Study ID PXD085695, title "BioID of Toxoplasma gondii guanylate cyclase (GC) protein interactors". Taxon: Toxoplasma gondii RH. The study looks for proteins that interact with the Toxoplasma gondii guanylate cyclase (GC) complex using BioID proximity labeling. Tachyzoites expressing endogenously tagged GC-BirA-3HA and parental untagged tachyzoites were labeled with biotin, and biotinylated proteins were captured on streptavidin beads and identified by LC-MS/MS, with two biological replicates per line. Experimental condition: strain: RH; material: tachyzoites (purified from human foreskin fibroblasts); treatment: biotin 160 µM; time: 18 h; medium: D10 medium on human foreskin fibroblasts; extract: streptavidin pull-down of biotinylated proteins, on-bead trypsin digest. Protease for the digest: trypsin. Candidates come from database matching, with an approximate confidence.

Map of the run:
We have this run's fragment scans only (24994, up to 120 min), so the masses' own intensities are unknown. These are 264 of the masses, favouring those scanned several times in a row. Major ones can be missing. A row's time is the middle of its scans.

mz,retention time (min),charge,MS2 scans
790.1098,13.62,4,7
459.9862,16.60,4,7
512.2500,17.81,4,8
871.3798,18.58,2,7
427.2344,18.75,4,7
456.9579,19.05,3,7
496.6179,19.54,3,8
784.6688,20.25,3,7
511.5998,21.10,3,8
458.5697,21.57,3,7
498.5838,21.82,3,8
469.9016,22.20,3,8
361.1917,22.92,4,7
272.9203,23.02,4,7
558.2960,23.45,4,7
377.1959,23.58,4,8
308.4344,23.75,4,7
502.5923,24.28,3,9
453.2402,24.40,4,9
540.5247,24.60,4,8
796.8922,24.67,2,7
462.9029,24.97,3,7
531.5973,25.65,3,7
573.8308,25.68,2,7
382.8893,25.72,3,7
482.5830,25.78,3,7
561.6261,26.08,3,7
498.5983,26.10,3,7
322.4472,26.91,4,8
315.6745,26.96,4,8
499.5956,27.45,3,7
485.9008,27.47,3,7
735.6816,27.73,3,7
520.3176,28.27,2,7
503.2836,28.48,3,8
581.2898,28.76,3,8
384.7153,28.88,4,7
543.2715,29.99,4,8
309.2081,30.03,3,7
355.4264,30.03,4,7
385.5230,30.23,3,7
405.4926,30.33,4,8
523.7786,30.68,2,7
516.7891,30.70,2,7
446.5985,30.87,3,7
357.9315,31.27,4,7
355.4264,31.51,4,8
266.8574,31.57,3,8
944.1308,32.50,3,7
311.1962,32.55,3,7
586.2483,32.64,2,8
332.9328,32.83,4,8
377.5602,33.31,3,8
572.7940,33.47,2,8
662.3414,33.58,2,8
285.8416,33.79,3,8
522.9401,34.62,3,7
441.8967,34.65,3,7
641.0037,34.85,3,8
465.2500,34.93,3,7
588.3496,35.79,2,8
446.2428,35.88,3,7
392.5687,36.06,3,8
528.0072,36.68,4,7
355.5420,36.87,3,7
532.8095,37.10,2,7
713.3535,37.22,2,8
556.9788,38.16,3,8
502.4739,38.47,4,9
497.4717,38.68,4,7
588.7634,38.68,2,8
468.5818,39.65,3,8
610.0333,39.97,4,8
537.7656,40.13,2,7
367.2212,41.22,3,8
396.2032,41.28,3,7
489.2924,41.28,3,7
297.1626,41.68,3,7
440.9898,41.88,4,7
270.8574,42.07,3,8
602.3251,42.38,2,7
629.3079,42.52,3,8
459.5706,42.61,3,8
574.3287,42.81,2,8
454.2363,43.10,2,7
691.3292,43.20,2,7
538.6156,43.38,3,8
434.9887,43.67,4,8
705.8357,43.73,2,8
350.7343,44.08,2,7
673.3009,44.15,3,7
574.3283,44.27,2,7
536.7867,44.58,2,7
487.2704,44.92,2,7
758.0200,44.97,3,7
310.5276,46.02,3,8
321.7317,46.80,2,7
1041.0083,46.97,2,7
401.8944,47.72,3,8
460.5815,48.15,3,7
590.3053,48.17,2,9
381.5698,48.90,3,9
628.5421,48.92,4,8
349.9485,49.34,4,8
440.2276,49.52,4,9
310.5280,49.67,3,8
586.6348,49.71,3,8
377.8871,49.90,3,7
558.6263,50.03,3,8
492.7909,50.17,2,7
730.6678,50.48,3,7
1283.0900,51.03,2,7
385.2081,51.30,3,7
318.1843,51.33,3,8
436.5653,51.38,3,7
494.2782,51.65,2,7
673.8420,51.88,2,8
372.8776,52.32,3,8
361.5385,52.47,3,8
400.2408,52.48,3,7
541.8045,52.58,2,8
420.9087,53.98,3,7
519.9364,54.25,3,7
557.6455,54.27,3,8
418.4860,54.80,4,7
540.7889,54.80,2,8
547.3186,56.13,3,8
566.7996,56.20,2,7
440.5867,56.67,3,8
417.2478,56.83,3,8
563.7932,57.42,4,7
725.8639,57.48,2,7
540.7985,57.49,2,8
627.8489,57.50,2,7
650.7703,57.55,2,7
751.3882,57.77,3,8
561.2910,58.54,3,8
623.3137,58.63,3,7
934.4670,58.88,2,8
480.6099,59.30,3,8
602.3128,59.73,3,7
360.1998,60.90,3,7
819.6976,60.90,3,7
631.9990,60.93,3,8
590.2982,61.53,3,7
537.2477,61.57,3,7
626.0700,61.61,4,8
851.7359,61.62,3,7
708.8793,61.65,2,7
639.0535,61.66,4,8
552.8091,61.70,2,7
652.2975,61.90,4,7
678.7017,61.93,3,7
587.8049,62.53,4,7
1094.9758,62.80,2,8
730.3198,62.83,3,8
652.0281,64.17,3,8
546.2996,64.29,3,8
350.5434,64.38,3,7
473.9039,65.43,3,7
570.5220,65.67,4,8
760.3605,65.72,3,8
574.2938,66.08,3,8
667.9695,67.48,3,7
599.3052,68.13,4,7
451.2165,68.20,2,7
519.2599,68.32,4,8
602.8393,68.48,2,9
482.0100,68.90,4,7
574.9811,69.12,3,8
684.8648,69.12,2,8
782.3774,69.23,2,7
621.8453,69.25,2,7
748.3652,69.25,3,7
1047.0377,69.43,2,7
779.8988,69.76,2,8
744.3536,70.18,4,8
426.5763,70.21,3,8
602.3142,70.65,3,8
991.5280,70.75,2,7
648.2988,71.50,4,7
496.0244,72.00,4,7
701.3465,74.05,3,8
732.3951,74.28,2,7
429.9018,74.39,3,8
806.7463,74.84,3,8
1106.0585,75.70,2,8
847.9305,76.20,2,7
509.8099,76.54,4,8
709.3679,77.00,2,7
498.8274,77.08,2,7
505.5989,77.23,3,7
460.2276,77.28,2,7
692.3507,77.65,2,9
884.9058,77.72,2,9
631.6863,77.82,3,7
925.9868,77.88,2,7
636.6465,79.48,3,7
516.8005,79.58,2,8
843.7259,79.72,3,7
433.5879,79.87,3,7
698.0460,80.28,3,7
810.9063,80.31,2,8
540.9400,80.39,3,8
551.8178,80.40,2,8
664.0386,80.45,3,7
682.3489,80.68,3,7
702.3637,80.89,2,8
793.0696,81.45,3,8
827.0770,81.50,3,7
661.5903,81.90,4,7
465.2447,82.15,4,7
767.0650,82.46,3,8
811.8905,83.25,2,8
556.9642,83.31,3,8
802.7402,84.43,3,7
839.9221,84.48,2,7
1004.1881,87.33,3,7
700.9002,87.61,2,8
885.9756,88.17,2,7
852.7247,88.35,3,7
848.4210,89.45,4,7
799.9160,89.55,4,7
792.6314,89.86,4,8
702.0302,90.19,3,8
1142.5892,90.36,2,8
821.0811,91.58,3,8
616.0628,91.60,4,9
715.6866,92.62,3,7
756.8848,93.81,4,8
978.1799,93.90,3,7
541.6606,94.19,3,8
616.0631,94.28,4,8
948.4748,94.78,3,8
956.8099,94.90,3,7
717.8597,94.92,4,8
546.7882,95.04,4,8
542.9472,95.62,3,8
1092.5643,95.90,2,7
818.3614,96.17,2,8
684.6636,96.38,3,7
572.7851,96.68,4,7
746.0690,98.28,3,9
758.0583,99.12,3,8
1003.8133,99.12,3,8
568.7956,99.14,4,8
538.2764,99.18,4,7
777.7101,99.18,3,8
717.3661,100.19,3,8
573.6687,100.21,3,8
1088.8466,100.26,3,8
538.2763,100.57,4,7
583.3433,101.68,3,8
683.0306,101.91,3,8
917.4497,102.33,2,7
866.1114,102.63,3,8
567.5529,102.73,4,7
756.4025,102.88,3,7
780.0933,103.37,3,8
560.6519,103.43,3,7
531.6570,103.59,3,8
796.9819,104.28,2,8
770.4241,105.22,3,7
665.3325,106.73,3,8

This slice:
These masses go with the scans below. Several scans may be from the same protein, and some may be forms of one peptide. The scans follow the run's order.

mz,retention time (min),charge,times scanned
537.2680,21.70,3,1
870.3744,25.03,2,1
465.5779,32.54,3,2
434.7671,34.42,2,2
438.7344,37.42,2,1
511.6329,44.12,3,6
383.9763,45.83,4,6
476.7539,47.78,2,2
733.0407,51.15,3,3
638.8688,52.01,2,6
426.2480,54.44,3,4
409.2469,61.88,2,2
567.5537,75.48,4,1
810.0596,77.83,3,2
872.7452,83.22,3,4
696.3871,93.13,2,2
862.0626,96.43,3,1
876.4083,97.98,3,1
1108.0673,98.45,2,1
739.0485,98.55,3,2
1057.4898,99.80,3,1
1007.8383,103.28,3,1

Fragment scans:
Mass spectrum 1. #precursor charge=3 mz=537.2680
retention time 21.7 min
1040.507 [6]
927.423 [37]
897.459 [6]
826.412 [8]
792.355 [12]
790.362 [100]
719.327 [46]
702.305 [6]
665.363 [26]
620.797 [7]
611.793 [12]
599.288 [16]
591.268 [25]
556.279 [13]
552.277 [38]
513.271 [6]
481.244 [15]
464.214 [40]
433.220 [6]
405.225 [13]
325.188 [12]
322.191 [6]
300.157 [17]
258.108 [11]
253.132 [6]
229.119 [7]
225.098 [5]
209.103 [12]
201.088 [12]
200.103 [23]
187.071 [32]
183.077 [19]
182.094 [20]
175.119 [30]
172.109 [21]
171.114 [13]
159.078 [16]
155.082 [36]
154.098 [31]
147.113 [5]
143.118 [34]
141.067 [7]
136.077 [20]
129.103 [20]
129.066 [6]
Ions assigned: 175.12 is y1 +R, 591.27 is y4 +C[Carbamidomethyl]QQ, 719.33 is y5 +Q, 790.36 is y6 +A, 927.42 is y7 +H, 464.21 is y7++, 1040.51 is y8 +L, 556.28 is y9++ +A, 620.80 is y10++ +E, 200.10 is b2 +QA, 702.31 is y5-NH3, 611.79 is y10-H2O++, 182.09 is b2-H2O, 183.08 is b2-NH3, 253.13 is b3-H2O, 481.24 is b5-H2O, 552.28 is b6-H2O, 665.36 is b7-H2O, 172.11 is a2, 143.12 is AV-CO internal, 171.11 is AV internal, 201.09 is EA internal, 209.10 is HA internal, 229.12 is VE internal, 300.16 is AVE internal
Peptide matches:
- QAAVEALHAQC[Carbamidomethyl]QQR, firm
From: Anonymous antigen-1 (TGVEG_312630, A0A125YHE8)
Probable second peptide in the scan: GEAQAGEAANLSHAER (3+), giving 187.07 is b2, 258.11 is b3, 599.29 is y5, 826.41 is y7, 897.46 is y8

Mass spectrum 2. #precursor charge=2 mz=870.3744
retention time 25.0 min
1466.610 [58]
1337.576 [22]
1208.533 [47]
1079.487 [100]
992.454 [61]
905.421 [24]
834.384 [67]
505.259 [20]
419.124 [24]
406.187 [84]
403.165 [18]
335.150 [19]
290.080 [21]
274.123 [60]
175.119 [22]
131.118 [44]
Ions assigned: 175.12 is y1 +R, 335.15 is y2 +C[Carbamidomethyl], 406.19 is y3 +A, 505.26 is y4 +V, 834.38 is y7 +NSQ, 905.42 is y8 +A, 992.45 is y9 +S, 1079.49 is y10 +S, 1208.53 is y11 +E, 1337.58 is y12 +E, 1466.61 is y13 +E, 274.12 is b2 +LC[Carbamidomethyl], 403.17 is b3 +E, 290.08 is C[Carbamidomethyl]E internal, 419.12 is C[Carbamidomethyl]EE internal
Peptide matches:
- LC[Carbamidomethyl]EEESSANSQVAC[Carbamidomethyl]R, firm
From: Uncharacterized protein (BN1205_031990, V4Z952)

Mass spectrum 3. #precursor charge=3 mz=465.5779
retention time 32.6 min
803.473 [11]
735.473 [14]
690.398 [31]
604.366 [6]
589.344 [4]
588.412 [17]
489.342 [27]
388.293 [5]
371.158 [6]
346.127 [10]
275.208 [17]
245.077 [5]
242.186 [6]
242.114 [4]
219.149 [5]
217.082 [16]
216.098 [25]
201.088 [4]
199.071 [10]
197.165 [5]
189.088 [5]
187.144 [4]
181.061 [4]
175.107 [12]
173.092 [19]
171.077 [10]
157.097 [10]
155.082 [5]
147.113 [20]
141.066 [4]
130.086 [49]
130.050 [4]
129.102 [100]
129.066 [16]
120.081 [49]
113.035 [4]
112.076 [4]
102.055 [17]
Ions assigned: 147.11 is y1 +K, 189.09 is y3++ +DD, 242.19 is b2 +KL, 690.40 is b6, 129.10 is y1-H2O, 130.09 is y1-NH3, 102.06 is imm. E
Peptide matches:
- KLTM[Oxidation]SLKAEDDK, tentative
From: Anonymous antigen-1 (TGVEG_312630, A0A125YHE8), if the peptide is right

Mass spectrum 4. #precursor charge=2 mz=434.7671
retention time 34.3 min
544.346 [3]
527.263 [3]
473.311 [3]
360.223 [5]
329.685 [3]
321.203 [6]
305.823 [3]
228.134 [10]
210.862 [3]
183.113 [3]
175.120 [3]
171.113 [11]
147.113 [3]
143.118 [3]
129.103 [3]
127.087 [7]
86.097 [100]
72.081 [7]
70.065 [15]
Ions assigned: 147.11 is y1 +K, 360.22 is y3 +NV, 473.31 is y4 +L, 544.35 is y5 +A, 321.20 is y6++ +P, 171.11 is b2 +LG, 228.13 is b3 +G, 129.10 is y1-H2O, 143.12 is a2, 70.07 is imm. P, 72.08 is imm. V, 86.10 is imm. L/I
Peptide matches:
- LGGPALNVK, firm
From: Anonymous antigen-1 (TGVEG_312630, A0A125YHE8)

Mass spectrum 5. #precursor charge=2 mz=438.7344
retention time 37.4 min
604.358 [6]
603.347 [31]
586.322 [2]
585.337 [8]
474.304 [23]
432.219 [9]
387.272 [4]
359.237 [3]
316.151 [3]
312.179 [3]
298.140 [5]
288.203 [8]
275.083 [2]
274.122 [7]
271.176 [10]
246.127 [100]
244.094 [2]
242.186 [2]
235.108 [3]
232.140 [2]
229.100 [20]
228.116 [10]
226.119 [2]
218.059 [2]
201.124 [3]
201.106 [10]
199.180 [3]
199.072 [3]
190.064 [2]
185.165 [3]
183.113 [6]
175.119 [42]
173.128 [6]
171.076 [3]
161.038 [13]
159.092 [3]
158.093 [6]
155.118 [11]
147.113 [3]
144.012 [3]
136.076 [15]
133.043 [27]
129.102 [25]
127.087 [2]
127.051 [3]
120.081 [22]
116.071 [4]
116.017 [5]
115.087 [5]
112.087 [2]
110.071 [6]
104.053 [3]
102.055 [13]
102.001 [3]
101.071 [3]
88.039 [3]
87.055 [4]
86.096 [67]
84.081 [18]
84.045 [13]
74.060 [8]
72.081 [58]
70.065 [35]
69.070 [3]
Ions assigned: 175.12 is y1 +R, 288.20 is y2 +L, 387.27 is y3 +V, 474.30 is y4 +S, 603.35 is y5 +E, 274.12 is b2 +C[Carbamidomethyl]I, 158.09 is y1-NH3, 271.18 is y2-NH3, 585.34 is y5-H2O, 586.32 is y5-NH3, 133.04 is a1, 246.13 is a2, 298.14 is ESV-H2O internal, 316.15 is ESV internal, 72.08 is imm. V, 84.05 is imm. E-H2O, 86.10 is imm. L/I, 102.06 is imm. E, 112.09 is imm. R-NH3
Peptide matches:
- C[Carbamidomethyl]IESVLR, firm
From: Anonymous antigen-1 (TGVEG_312630, A0A125YHE8)

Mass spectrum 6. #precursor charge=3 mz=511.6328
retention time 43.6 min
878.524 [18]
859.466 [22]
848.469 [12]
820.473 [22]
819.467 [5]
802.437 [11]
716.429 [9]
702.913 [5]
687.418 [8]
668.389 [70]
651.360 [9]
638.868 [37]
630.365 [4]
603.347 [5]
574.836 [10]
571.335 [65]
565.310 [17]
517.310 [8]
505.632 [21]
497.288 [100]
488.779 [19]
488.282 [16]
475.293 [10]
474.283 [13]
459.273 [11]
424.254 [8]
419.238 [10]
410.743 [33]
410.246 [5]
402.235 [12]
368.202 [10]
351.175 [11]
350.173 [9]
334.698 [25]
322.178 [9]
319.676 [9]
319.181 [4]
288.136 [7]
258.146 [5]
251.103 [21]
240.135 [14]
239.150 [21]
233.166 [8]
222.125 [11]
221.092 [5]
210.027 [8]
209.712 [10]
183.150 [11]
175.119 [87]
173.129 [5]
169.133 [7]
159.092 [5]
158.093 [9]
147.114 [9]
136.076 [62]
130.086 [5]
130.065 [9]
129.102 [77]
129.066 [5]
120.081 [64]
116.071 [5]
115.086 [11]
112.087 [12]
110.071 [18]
Ions assigned: 175.12 is y1 +R, 474.28 is y3 +WI, 571.34 is y4 +P, 668.39 is y5 +P, 334.70 is y5++, 878.52 is y7 +PI, 574.84 is y9++ +NR, 638.87 is y10++ +Q, 702.91 is y11++ +K, 158.09 is y1-NH3, 651.36 is y5-NH3, 239.15 is b2-H2O, 240.14 is b2-NH3, 120.08 is b2-H2O++, 319.18 is b5-H2O++, 319.68 is b5-NH3++, 368.20 is b6-NH3++, 848.47 is b7-NH3, 424.25 is b7-H2O++, 505.63 is parent-H2O+++, 112.09 is imm. R-NH3, 159.09 is imm. W
Peptide matches:
- QKQNRPIPPWIR, firm
From: Ribosomal protein RPL39 (TGVEG_254620, A0A125YT89)

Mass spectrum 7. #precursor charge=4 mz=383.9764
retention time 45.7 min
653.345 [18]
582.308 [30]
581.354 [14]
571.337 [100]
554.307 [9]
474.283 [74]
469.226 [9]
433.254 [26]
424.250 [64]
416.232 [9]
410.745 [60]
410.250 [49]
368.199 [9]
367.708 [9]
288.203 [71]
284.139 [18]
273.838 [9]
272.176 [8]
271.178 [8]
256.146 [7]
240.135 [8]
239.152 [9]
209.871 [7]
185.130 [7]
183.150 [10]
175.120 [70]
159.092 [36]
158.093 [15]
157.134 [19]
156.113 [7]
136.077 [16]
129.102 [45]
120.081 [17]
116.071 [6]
The same neutral mass as scan 6, in a different charge state, but 2 min later. Recurring here: that scan's y1, y3 and y4.
Ions assigned: 175.12 is y1 +R, 288.20 is y2 +I, 474.28 is y3 +W, 571.34 is y4 +P, 433.25 is b7++, 158.09 is y1-NH3, 271.18 is y2-NH3, 554.31 is y4-NH3, 239.15 is b2-H2O, 240.14 is b2-NH3, 367.71 is b6-H2O++, 424.25 is b7-H2O++, 256.15 is PW-CO internal, 284.14 is PW internal, 159.09 is imm. W
Peptide matches:
- QKQNRPIPPWIR, good
From: Ribosomal protein RPL39 (TGVEG_254620, A0A125YT89)

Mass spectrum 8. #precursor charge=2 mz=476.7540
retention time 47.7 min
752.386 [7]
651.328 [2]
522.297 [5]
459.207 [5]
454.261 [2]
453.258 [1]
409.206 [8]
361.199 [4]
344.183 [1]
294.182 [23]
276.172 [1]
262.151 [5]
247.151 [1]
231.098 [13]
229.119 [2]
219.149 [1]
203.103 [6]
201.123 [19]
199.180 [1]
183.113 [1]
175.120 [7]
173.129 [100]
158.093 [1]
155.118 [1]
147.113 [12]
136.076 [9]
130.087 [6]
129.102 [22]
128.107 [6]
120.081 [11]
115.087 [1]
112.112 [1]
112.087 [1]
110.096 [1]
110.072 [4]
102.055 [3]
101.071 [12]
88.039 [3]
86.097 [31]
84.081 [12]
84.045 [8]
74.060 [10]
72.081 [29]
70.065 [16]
Ions assigned: 147.11 is y1 +K, 294.18 is y2 +F, 409.21 is y3 +D, 522.30 is y4 +L, 651.33 is y5 +E, 752.39 is y6 +T, 201.12 is b2 +TV, 129.10 is y1-H2O, 130.09 is y1-NH3, 276.17 is y2-H2O, 183.11 is b2-H2O, 74.06 is a1, 173.13 is a2, 203.10 is TE-CO internal, 229.12 is LD internal, 231.10 is TE internal, 344.18 is TEL internal, 459.21 is TELD internal, 72.08 is imm. V, 84.05 is imm. E-H2O, 84.08 is imm. K-NH3, 86.10 is imm. L/I, 88.04 is imm. D, 102.06 is imm. E, 120.08 is imm. F
Peptide matches:
- TVTELDFK, firm
From: Anonymous antigen-1 (TGVEG_312630, A0A125YHE8)

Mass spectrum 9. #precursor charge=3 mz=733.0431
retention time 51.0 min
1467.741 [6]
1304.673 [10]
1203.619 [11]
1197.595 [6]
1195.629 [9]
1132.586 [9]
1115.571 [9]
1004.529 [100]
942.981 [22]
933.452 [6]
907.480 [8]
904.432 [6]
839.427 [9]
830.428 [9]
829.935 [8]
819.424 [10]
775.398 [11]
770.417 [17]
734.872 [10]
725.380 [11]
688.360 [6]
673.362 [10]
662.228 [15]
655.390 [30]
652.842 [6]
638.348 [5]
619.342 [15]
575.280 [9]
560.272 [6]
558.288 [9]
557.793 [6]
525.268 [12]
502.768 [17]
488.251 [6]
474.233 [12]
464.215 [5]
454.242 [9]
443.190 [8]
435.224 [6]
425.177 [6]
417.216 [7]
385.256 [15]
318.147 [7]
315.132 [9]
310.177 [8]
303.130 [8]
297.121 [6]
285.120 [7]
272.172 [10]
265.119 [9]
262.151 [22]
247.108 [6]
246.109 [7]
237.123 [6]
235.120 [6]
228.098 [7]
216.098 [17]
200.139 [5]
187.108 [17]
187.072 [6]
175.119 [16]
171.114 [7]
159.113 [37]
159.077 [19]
Ions assigned: 175.12 is y1 +R, 385.26 is y3 +PL, 655.39 is y7, 770.42 is y8 +D, 907.48 is y9 +H, 454.24 is y9++, 1004.53 is y10 +P, 502.77 is y10++, 1132.59 is y11 +Q, 1203.62 is y12 +A, 1304.67 is y13 +T, 652.84 is y13++, 1467.74 is y14 +Y, 819.42 is y16++ +AV, 159.08 is b2 +SA, 246.11 is b3 +S, 560.27 is b6 +SQV, 1115.57 is y11-NH3, 557.79 is y11-H2O++, 558.29 is y11-NH3++, 775.40 is y15-NH3++, 228.10 is b3-H2O, 315.13 is b4-H2O, 443.19 is b5-H2O, 171.11 is VA internal, 216.10 is SQ internal, 235.12 is PH internal, 237.12 is YT-CO internal, 247.11 is YT-H2O internal, 265.12 is YT internal, 285.12 is SSQ-H2O internal, 303.13 is SSQ internal, 435.22 is AVYT internal, 464.22 is YTAQ internal
Peptide matches:
- SASSQVAVYTAQPHDGGGVPLR, firm
From: Rhoptry protein ROP14 (BN1205_100330, A0A0F7VAM4)

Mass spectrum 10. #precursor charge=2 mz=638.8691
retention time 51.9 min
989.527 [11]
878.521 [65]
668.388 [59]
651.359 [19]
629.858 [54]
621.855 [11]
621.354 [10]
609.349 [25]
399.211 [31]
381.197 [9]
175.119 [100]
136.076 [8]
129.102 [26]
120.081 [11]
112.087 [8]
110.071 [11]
Relative to scan 6, the neutral mass is about 256.15 Da lighter. Shared peaks include scan 6's y1, y5 and y7.
Ions assigned: 175.12 is y1 +R, 668.39 is y5, 878.52 is y7 +PI, 399.21 is b3 +QNR, 609.35 is b5 +PI, 989.53 is b8 +PPW, 651.36 is y5-NH3, 381.20 is b3-H2O, 629.86 is parent-H2O++, 112.09 is imm. R-NH3
Peptide matches:
- QNRPIPPWIR, good
From: Ribosomal protein RPL39 (TGVEG_254620, A0A125YT89)

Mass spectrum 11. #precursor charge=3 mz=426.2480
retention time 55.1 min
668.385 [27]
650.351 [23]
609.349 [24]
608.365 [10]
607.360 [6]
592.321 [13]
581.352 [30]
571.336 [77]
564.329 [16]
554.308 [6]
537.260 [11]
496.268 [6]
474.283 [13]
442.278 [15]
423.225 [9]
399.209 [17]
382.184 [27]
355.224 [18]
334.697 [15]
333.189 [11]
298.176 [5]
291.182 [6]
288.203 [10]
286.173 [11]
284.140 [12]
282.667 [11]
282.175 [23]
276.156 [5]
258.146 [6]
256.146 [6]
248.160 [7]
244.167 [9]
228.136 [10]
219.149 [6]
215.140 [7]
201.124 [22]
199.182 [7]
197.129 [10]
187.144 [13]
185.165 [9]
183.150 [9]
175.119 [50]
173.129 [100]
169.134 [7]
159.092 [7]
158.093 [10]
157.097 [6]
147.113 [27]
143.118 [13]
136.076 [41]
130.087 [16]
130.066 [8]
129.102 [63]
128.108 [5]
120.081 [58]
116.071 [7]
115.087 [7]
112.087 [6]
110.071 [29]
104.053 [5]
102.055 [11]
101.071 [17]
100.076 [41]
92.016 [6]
The same neutral mass as scan 10, in a different charge state, but 3 min later. The peaks in common include scan 10's b3, b5, y1 and y5.
Ions assigned: 175.12 is y1 +R, 288.20 is y2 +I, 474.28 is y3 +W, 571.34 is y4 +P, 286.17 is y4++, 668.39 is y5 +P, 334.70 is y5++, 399.21 is b3 +QNR, 496.27 is b4 +P, 609.35 is b5 +I, 158.09 is y1-NH3, 554.31 is y4-NH3, 382.18 is b3-NH3, 592.32 is b5-NH3, 101.07 is a1, 581.35 is a5, 112.09 is imm. R-NH3, 159.09 is imm. W
Peptide matches:
- QNRPIPPWIR, firm
From: Ribosomal protein RPL39 (TGVEG_254620, A0A125YT89)

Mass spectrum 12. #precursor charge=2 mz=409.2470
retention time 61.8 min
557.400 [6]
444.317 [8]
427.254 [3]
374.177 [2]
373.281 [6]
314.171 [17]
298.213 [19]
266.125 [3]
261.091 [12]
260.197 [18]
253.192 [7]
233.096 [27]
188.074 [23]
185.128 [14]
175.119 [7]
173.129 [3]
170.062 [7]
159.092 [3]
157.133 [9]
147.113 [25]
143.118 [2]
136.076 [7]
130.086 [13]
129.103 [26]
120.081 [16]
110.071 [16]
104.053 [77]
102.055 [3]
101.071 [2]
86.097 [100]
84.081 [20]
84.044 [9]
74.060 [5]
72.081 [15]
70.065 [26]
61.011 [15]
Ions assigned: 147.11 is y1 +K, 260.20 is y2 +I, 373.28 is y3 +L, 444.32 is y4 +A, 557.40 is y5 +L, 261.09 is b2 +ME, 374.18 is b3 +L, 129.10 is y1-H2O, 130.09 is y1-NH3, 233.10 is a2, 157.13 is LA-CO internal, 185.13 is LA internal, 298.21 is LAL internal, 314.17 is ELA internal, 427.25 is ELAL internal, 84.04 is imm. E-H2O, 84.08 is imm. K-NH3, 86.10 is imm. L/I, 102.06 is imm. E, 104.05 is imm. M
Peptide matches:
- MELALIK, firm
From: Anonymous antigen-1 (TGVEG_312630, A0A125YHE8)

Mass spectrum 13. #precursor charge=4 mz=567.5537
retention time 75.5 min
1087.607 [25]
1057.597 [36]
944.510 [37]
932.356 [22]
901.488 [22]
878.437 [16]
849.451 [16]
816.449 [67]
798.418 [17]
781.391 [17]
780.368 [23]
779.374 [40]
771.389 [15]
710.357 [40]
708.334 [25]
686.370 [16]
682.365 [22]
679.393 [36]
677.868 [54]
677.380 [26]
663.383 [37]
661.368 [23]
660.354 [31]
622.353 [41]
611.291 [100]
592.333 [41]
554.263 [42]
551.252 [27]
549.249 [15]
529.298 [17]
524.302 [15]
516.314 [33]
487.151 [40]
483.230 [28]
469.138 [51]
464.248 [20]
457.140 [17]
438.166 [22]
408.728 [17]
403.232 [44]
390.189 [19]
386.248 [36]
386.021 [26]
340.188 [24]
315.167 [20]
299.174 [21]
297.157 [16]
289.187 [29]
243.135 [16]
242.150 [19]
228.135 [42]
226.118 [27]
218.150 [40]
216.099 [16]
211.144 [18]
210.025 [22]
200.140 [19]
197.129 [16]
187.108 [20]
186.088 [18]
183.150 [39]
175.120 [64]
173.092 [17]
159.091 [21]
Ions assigned: 175.12 is y1 +R, 679.39 is y5, 816.45 is y6 +H, 408.73 is y6++, 944.51 is y7 +Q, 1057.60 is y8 +I, 529.30 is y8++, 622.35 is y10++ +SV, 686.37 is y11++ +Q, 554.26 is b6, 464.25 is y7-NH3++, 677.38 is y11-H2O++, 677.87 is y11-NH3++, 438.17 is b5-NH3, 708.33 is b8-H2O, 779.37 is b9-H2O, 780.37 is b9-NH3, 878.44 is b10-H2O, 228.14 is AGV internal, 297.16 is VQS-H2O internal, 299.17 is AVQ internal, 315.17 is VQS internal
Peptide matches:
- NPDAGVATAVQSVIQHQTFKR, good
From: Anonymous antigen-1 (TGVEG_312630, A0A125YHE8)

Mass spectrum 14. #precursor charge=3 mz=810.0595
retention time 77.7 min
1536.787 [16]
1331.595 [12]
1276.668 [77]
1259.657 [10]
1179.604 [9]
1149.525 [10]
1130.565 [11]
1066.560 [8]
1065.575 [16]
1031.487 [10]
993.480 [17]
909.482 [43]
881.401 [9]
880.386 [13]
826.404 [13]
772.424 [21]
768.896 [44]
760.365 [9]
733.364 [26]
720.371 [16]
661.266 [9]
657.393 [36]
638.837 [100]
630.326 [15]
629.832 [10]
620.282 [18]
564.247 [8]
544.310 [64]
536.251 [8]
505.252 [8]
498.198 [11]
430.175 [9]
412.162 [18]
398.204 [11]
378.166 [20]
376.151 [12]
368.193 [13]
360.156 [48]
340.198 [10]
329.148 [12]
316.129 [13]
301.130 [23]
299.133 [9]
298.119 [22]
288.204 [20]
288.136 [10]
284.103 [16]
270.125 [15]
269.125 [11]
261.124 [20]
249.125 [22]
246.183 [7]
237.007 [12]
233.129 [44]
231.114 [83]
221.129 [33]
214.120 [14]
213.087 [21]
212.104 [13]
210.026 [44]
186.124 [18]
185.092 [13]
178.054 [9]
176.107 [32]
Ions assigned: 246.18 is y2 +VK, 544.31 is y5 +PSN, 657.39 is y6 +L, 772.42 is y7 +D, 909.48 is y8 +H, 1065.58 is y10 +GV, 1179.60 is y11 +N, 1276.67 is y12 +P, 638.84 is y12++, 720.37 is y13++ +Y, 1536.79 is y14 +P, 768.90 is y14++, 826.40 is y15++ +D, 249.13 is b2 +FT, 378.17 is b3 +E, 564.25 is b4 +W, 629.83 is y12-H2O++, 630.33 is y12-NH3++, 231.11 is b2-H2O, 360.16 is b3-H2O, 661.27 is b5-NH3, 221.13 is a2, 536.25 is a4, 185.09 is PS internal, 186.12 is NV-CO internal, 212.10 is PN internal, 213.09 is DP internal, 214.12 is NV internal, 233.13 is PY-CO internal, 261.12 is PY internal, 269.13 is PNG internal, 288.14 is EW-CO internal, 298.12 is EW-H2O internal, 301.13 is WN internal, 316.13 is EW internal, 329.15 is NVD internal, 368.19 is PNGV internal, 376.15 is DPY internal, 398.20 is PSNV internal, 412.16 is EWN-H2O internal, 430.18 is EWN internal, 505.25 is PNGVH internal, 620.28 is PNGVHD internal
Peptide matches:
- FTEWNVDPYPNGVHDLPSNVK, firm
From: Anonymous antigen-1 (TGVEG_312630, A0A125YHE8)

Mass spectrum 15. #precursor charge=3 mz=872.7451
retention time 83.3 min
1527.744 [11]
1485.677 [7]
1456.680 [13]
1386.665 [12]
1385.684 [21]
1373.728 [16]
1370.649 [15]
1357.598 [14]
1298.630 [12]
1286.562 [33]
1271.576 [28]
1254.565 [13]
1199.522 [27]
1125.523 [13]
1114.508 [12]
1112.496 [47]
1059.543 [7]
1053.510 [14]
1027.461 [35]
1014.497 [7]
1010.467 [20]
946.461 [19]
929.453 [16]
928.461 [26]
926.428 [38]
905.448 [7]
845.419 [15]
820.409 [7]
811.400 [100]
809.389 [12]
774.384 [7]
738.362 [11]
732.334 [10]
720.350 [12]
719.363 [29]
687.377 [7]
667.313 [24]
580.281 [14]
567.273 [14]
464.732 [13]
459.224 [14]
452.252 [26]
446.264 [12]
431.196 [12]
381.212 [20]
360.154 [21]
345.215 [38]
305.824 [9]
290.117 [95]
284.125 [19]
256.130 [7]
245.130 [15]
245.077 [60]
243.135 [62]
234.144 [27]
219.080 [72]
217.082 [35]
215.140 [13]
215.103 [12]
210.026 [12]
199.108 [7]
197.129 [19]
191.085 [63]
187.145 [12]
Ions assigned: 234.14 is y2 +SK, 381.21 is y3 +F, 452.25 is y4 +A, 567.27 is y5 +D, 811.40 is y7 +PF, 926.43 is y8 +D, 1112.50 is y10 +GE, 1199.52 is y11 +S, 1286.56 is y12 +S, 1357.60 is y13 +A, 774.38 is b7, 845.42 is b8 +A, 946.46 is b9 +T, 1059.54 is b10 +L, 928.46 is b9-H2O, 929.45 is b9-NH3, 464.73 is b9-H2O++, 360.15 is DPF internal, 431.20 is PFDA internal
Peptide matches:
- ALKETC[Carbamidomethyl]AATLEAASSGEDPFDAFSK, firm
From: Anonymous antigen-1 (TGVEG_312630, A0A125YHE8)

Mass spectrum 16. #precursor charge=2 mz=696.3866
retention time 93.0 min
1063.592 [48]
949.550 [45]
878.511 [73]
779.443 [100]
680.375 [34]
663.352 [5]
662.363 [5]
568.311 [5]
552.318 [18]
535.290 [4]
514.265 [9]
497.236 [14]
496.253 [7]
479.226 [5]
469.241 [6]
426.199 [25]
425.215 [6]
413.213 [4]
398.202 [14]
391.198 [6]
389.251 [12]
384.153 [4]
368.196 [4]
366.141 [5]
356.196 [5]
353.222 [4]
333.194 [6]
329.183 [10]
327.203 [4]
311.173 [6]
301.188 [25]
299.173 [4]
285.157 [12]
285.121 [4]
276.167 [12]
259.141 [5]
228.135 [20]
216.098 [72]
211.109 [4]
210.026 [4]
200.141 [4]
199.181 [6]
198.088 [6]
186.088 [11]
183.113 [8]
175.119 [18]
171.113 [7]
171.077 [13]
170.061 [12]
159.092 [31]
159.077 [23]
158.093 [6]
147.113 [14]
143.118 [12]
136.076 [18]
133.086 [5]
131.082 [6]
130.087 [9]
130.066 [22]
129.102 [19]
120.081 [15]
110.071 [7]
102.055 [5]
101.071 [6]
Ions assigned: 175.12 is y1 +R, 276.17 is y2 +T, 389.25 is y3 +L, 552.32 is y4 +Y, 680.38 is y5 +Q, 779.44 is y6 +V, 878.51 is y7 +V, 949.55 is y8 +A, 1063.59 is y9 +N, 159.08 is b2 +TG, 216.10 is b3 +G, 329.18 is b4 +L, 514.27 is b6 +NA, 158.09 is y1-NH3, 259.14 is y2-NH3, 535.29 is y4-NH3, 662.36 is y5-H2O, 663.35 is y5-NH3, 198.09 is b3-H2O, 311.17 is b4-H2O, 425.22 is b5-H2O, 426.20 is b5-NH3, 496.25 is b6-H2O, 497.24 is b6-NH3, 131.08 is a2, 301.19 is a4, 143.12 is GL-CO internal, 171.11 is GL internal, 186.09 is NA internal, 200.14 is LN-CO internal, 228.14 is LN internal, 285.16 is GLN internal, 299.17 is LNA internal, 327.20 is VVQ internal, 356.20 is GLNA internal, 391.20 is VQY internal, 101.07 is imm. Q, 136.08 is imm. Y
Peptide matches:
- TGGLNAVVQYLTR, firm
From: Anonymous antigen-1 (TGVEG_312630, A0A125YHE8)

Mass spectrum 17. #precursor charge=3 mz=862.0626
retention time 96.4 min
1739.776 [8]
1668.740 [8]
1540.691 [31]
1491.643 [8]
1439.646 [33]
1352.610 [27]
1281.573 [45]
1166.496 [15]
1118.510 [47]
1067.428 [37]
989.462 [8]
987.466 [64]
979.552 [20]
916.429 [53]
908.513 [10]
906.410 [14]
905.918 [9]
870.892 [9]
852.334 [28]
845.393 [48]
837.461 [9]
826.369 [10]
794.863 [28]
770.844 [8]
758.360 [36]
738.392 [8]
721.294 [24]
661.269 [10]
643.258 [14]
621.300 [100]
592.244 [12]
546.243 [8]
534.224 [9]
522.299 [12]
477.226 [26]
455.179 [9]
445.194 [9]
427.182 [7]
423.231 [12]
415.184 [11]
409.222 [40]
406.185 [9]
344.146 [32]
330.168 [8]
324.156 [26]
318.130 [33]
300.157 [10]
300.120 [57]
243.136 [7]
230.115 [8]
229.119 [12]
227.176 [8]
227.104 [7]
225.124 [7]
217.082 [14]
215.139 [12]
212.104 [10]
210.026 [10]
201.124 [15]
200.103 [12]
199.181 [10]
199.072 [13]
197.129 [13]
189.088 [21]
Ions assigned: 409.22 is y3 +FSR, 621.30 is y5 +PD, 758.36 is y6 +H, 987.47 is y9 +AAS, 1118.51 is y10 +M, 1281.57 is y11 +Y, 1352.61 is y12 +A, 1439.65 is y13 +S, 1540.69 is y14 +T, 770.84 is y14++, 905.92 is y17++ +AAQ, 189.09 is b2 +TS, 318.13 is b3 +E, 546.24 is b5 +LD, 661.27 is b6 +D, 845.39 is b8 +LA, 916.43 is b9 +A, 1668.74 is b16, 1739.78 is b17 +A, 826.37 is y15-NH3++, 300.12 is b3-H2O, 643.26 is b6-H2O, 199.07 is SE-H2O internal, 200.10 is AQ internal, 201.12 is LD-CO internal, 212.10 is QT-H2O internal, 215.14 is EL-CO internal, 217.08 is SE internal, 225.12 is EL-H2O internal, 229.12 is LD internal, 230.12 is QT internal, 243.14 is EL internal, 300.16 is DLA internal, 330.17 is SEL internal, 344.15 is LDD internal, 415.18 is DDLA internal, 445.19 is SELD internal
Peptide matches:
- TSELDDLAAQTSAYMAASHPDFSR, firm
From: Ribonucleoside-diphosphate reductase (BN1205_013310, B9PYC5)

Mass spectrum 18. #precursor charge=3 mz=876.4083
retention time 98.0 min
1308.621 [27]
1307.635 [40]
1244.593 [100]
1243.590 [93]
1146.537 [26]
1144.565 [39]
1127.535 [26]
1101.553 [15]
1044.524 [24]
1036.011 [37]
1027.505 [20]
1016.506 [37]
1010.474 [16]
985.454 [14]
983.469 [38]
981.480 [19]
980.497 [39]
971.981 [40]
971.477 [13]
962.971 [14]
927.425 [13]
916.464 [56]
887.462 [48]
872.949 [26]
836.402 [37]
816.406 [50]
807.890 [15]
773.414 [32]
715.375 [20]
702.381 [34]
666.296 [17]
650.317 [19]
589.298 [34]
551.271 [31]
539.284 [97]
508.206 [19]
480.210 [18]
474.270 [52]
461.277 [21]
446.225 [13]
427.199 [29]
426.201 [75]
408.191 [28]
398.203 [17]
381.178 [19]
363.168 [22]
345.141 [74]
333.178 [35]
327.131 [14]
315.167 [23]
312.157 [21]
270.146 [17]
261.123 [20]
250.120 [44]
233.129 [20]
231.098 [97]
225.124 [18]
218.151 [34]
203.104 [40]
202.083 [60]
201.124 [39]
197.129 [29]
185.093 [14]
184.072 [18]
Ions assigned: 474.27 is y4, 589.30 is y5 +D, 702.38 is y6 +L, 773.41 is y7 +A, 887.46 is y8 +N, 1016.51 is y9 +E, 1144.57 is y10 +Q, 1307.64 is y11 +Y, 201.12 is b2 +SL, 1127.54 is y10-NH3
Peptide matches:
- SLADFC[Carbamidomethyl]SPSNQLYQENALDALDR, good
From: Anonymous antigen-1 (TGVEG_312630, A0A125YHE8)

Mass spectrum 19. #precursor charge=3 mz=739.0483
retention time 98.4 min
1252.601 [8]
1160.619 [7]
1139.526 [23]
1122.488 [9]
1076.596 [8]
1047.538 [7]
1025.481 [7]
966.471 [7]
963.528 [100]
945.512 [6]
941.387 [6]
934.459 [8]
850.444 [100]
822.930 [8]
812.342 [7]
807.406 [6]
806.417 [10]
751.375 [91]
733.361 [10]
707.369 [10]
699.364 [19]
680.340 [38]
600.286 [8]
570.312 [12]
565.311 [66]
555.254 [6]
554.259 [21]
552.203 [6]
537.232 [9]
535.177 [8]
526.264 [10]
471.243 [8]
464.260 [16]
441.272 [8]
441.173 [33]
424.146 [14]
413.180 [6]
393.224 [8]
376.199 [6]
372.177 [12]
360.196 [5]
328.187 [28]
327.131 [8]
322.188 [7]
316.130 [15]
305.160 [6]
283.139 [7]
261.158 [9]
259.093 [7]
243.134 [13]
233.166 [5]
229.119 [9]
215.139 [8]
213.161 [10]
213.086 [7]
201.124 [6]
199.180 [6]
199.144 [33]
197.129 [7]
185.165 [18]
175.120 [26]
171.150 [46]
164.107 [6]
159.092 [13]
Ions assigned: 175.12 is y1 +R, 322.19 is y2 +F, 393.22 is y3 +A, 464.26 is y4 +A, 565.31 is y5 +T, 680.34 is y6 +D, 751.38 is y7 +A, 850.44 is y8 +V, 963.53 is y9 +L, 199.14 is b2 +VV, 328.19 is b3 +E, 441.27 is b4 +L, 570.31 is b5 +E, 699.36 is b6 +E, 1025.48 is b9 +PDN, 1139.53 is b10 +N, 1252.60 is b11 +I, 305.16 is y2-NH3, 376.20 is y3-NH3, 945.51 is y9-H2O, 1122.49 is b10-NH3, 171.15 is a2, 185.17 is LV-CO internal, 201.12 is VE-CO internal, 213.09 is PD internal, 213.16 is LV internal, 215.14 is EL-CO internal, 229.12 is VE internal, 243.13 is EL internal, 259.09 is EE internal, 327.13 is PDN internal, 372.18 is ELE internal, 441.17 is PDNN internal, 471.24 is VELE internal, 554.26 is PDNNI internal
Peptide matches:
- VVELEEPDNNILVADTAAFR, firm
From: Anonymous antigen-1 (TGVEG_312630, A0A125YHE8)

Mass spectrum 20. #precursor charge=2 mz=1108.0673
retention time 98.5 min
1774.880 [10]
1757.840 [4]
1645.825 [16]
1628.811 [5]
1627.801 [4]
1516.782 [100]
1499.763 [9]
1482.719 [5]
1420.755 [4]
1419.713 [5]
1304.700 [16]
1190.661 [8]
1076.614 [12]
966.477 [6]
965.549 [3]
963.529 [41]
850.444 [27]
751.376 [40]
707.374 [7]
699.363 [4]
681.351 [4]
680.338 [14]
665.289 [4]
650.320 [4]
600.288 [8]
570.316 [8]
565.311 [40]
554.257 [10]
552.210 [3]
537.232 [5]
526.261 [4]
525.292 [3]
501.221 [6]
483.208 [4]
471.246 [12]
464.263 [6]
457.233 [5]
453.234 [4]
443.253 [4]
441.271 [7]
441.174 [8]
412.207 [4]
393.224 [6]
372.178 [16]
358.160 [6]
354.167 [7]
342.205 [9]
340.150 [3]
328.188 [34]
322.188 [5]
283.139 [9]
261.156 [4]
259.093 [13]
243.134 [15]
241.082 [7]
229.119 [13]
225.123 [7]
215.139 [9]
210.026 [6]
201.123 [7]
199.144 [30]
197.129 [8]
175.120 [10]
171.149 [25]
Same neutral mass as scan 19, in a different charge state and at about the same time. Recurring here: scan 19's y2, y3, y4, y5, y6, y7, y8 and y9.
Ions assigned: 175.12 is y1 +R, 322.19 is y2 +F, 393.22 is y3 +A, 464.26 is y4 +A, 565.31 is y5 +T, 680.34 is y6 +D, 751.38 is y7 +A, 850.44 is y8 +V, 963.53 is y9 +L, 1076.61 is y10 +I, 1190.66 is y11 +N, 1304.70 is y12 +N, 1516.78 is y14 +PD, 1645.83 is y15 +E, 1774.88 is y16 +E, 199.14 is b2 +VV, 328.19 is b3 +E, 441.27 is b4 +L, 570.32 is b5 +E, 699.36 is b6 +E, 1499.76 is y14-NH3, 1627.80 is y15-H2O, 1757.84 is y16-NH3, 681.35 is b6-H2O, 171.15 is a2, 201.12 is VE-CO internal, 215.14 is EL-CO internal, 225.12 is EL-H2O internal, 229.12 is VE internal, 241.08 is EE-H2O internal, 243.13 is EL internal, 259.09 is EE internal, 342.21 is VEL internal, 354.17 is ELE-H2O internal, 372.18 is ELE internal, 441.17 is PDNN internal, 471.25 is VELE internal, 501.22 is ELEE internal, 554.26 is PDNNI internal, 1628.81 is y15-H2O isotope
Peptide matches:
- VVELEEPDNNILVADTAAFR, firm
From: Anonymous antigen-1 (TGVEG_312630, A0A125YHE8)

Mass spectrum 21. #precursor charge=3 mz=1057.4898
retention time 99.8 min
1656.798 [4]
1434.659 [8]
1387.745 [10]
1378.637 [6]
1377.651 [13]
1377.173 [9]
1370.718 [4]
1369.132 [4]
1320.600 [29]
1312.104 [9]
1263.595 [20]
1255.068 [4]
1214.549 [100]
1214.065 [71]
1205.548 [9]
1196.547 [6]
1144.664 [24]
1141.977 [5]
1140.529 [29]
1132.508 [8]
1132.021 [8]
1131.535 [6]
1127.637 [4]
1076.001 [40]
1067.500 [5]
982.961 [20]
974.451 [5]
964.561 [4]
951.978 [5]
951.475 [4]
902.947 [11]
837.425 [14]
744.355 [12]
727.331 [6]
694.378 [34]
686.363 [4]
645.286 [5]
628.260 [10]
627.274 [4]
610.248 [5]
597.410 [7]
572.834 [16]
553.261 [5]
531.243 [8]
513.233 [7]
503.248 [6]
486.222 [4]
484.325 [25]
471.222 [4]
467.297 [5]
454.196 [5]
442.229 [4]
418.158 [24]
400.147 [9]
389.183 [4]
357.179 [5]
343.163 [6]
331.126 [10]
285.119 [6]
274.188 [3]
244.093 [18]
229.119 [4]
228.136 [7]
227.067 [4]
Ions assigned: 274.19 is y2 +VR, 484.33 is y4 +PI, 597.41 is y5 +I, 1144.66 is y9, 572.83 is y9++, 1387.75 is y11 +QD, 694.38 is y11++, 837.43 is y14++ +GND, 902.95 is y15++ +M, 982.96 is y16++ +C[Carbamidomethyl], 1076.00 is y17++ +W, 1140.53 is y18++ +E, 1214.07 is y19++ +F, 1263.60 is y20++ +V, 1320.60 is y21++ +N, 1434.66 is y23++ +DL, 418.16 is b4, 531.24 is b5 +L, 645.29 is b6 +N, 744.36 is b7 +V, 467.30 is y4-NH3, 1127.64 is y9-NH3, 1370.72 is y11-NH3, 1656.80 is y14-NH3, 974.45 is y16-NH3++, 1132.02 is y18-NH3++, 1205.55 is y19-NH3++, 1255.07 is y20-NH3++, 1312.10 is y21-NH3++, 285.12 is b3-H2O, 400.15 is b4-H2O, 513.23 is b5-H2O, 627.27 is b6-H2O, 628.26 is b6-NH3, 727.33 is b7-NH3, 503.25 is a5, 228.14 is LN internal, 229.12 is DL internal, 244.09 is QD internal, 331.13 is SQD internal, 343.16 is DLN internal, 357.18 is QDL internal, 442.23 is DLNV internal, 471.22 is QDLN internal
Peptide matches:
- SSQDLNVFEWC[Carbamidomethyl]MGNDQDYNNRIPIVR, firm
From: Anonymous antigen-1 (TGVEG_312630, A0A125YHE8)

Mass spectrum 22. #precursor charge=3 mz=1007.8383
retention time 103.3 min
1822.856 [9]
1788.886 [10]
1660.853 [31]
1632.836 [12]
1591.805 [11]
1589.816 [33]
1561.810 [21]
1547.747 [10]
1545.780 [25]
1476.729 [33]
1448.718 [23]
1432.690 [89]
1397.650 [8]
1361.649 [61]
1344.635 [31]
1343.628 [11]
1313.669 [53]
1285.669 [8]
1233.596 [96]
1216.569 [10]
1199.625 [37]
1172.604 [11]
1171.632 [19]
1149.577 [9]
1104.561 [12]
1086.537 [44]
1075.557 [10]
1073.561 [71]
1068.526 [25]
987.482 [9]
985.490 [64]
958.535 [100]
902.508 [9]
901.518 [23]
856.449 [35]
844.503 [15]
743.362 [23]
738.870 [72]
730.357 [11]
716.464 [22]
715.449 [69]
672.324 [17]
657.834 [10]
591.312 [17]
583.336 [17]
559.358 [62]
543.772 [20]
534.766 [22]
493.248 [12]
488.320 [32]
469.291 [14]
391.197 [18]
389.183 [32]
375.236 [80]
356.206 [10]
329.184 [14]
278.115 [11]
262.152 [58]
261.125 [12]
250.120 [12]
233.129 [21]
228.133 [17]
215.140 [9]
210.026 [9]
Ions assigned: 262.15 is y2 +SR, 375.24 is y3 +L, 488.32 is y4 +I, 559.36 is y5 +A, 715.45 is y7 +GV, 901.52 is y9 +GE, 958.54 is y10 +G, 1073.56 is y11 +D, 1233.60 is y12 +C[Carbamidomethyl], 1361.65 is y13 +Q, 1432.69 is y14 +A, 1545.78 is y15 +L, 356.21 is b3 +RAQ, 469.29 is b4 +L, 583.34 is b5 +N, 743.36 is b6 +C[Carbamidomethyl], 856.45 is b7 +L, 985.49 is b8 +E, 493.25 is b8++, 1086.54 is b9 +T, 543.77 is b9++, 1199.63 is b10 +L, 1313.67 is b11 +N, 1476.73 is b12 +Y, 738.87 is b12++, 1589.82 is b13 +L, 1660.85 is b14 +A, 1216.57 is y12-NH3, 1344.64 is y13-NH3, 672.32 is y13-H2O++, 1068.53 is b9-H2O, 534.77 is b9-H2O++, 591.31 is b10-H2O++, 730.36 is b12-NH3++, 1171.63 is a10, 1285.67 is a11, 215.14 is TL internal, 228.13 is LN internal, 250.12 is NY-CO internal, 278.12 is NY internal, 329.18 is TLN internal, 391.20 is LNY internal
Peptide matches:
- RAQLNC[Carbamidomethyl]LETLNYLAQC[Carbamidomethyl]DGGEGVAILSR, firm
From: Anonymous antigen-1 (TGVEG_312630, A0A125YHE8)

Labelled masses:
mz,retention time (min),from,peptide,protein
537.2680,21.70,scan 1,QAAVEALHAQC[Carbamidomethyl]QQR,Anonymous antigen-1 (A0A125YHE8)
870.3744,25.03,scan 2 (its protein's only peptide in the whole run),LC[Carbamidomethyl]EEESSANSQVAC[Carbamidomethyl]R,Uncharacterized protein (V4Z952) (rests on one peptide)
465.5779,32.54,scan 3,KLTM[Oxidation]SLKAEDDK (only a guess),"Anonymous antigen-1 (A0A125YHE8), if the peptide is right"
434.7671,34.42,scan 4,LGGPALNVK,Anonymous antigen-1 (A0A125YHE8)
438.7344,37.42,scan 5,C[Carbamidomethyl]IESVLR,Anonymous antigen-1 (A0A125YHE8)
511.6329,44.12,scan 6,QKQNRPIPPWIR,Ribosomal protein RPL39 (A0A125YT89)
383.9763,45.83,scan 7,QKQNRPIPPWIR,Ribosomal protein RPL39 (A0A125YT89)
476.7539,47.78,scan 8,TVTELDFK,Anonymous antigen-1 (A0A125YHE8)
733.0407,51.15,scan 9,SASSQVAVYTAQPHDGGGVPLR,Rhoptry protein ROP14 (A0A0F7VAM4)
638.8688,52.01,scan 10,QNRPIPPWIR,Ribosomal protein RPL39 (A0A125YT89)
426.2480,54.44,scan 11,QNRPIPPWIR,Ribosomal protein RPL39 (A0A125YT89)
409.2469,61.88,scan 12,MELALIK,Anonymous antigen-1 (A0A125YHE8)
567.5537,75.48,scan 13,NPDAGVATAVQSVIQHQTFKR,Anonymous antigen-1 (A0A125YHE8)
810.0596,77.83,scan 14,FTEWNVDPYPNGVHDLPSNVK,Anonymous antigen-1 (A0A125YHE8)
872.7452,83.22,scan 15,ALKETC[Carbamidomethyl]AATLEAASSGEDPFDAFSK,Anonymous antigen-1 (A0A125YHE8)
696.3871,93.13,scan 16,TGGLNAVVQYLTR,Anonymous antigen-1 (A0A125YHE8)
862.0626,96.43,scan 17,TSELDDLAAQTSAYMAASHPDFSR,Ribonucleoside-diphosphate reductase (B9PYC5)
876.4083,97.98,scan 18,SLADFC[Carbamidomethyl]SPSNQLYQENALDALDR,Anonymous antigen-1 (A0A125YHE8)
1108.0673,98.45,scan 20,VVELEEPDNNILVADTAAFR,Anonymous antigen-1 (A0A125YHE8)
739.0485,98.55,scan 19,VVELEEPDNNILVADTAAFR,Anonymous antigen-1 (A0A125YHE8)
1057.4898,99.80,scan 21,SSQDLNVFEWC[Carbamidomethyl]MGNDQDYNNRIPIVR,Anonymous antigen-1 (A0A125YHE8)
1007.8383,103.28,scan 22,RAQLNC[Carbamidomethyl]LETLNYLAQC[Carbamidomethyl]DGGEGVAILSR,Anonymous antigen-1 (A0A125YHE8)

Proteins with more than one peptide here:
- Scans 1, 4, 5, 8, 12, 13, 14, 15, 16, 18, 19, 20, 21 and 22: 13 peptides of Anonymous antigen-1 (TGVEG_312630, A0A125YHE8). These scans cover residues 9-29, 37-59, 674-693, 710-716, 726-765, 1753-1759, 1973-1981, 2284-2297, 2462-2515 and 2540-2565 of its 2639 residues. Scan 3 may belong here too.
- Scans 6, 7, 10 and 11: 2 peptides of Ribosomal protein RPL39 (TGVEG_254620, A0A125YT89). These scans cover residues 34-45 of its 68 residues.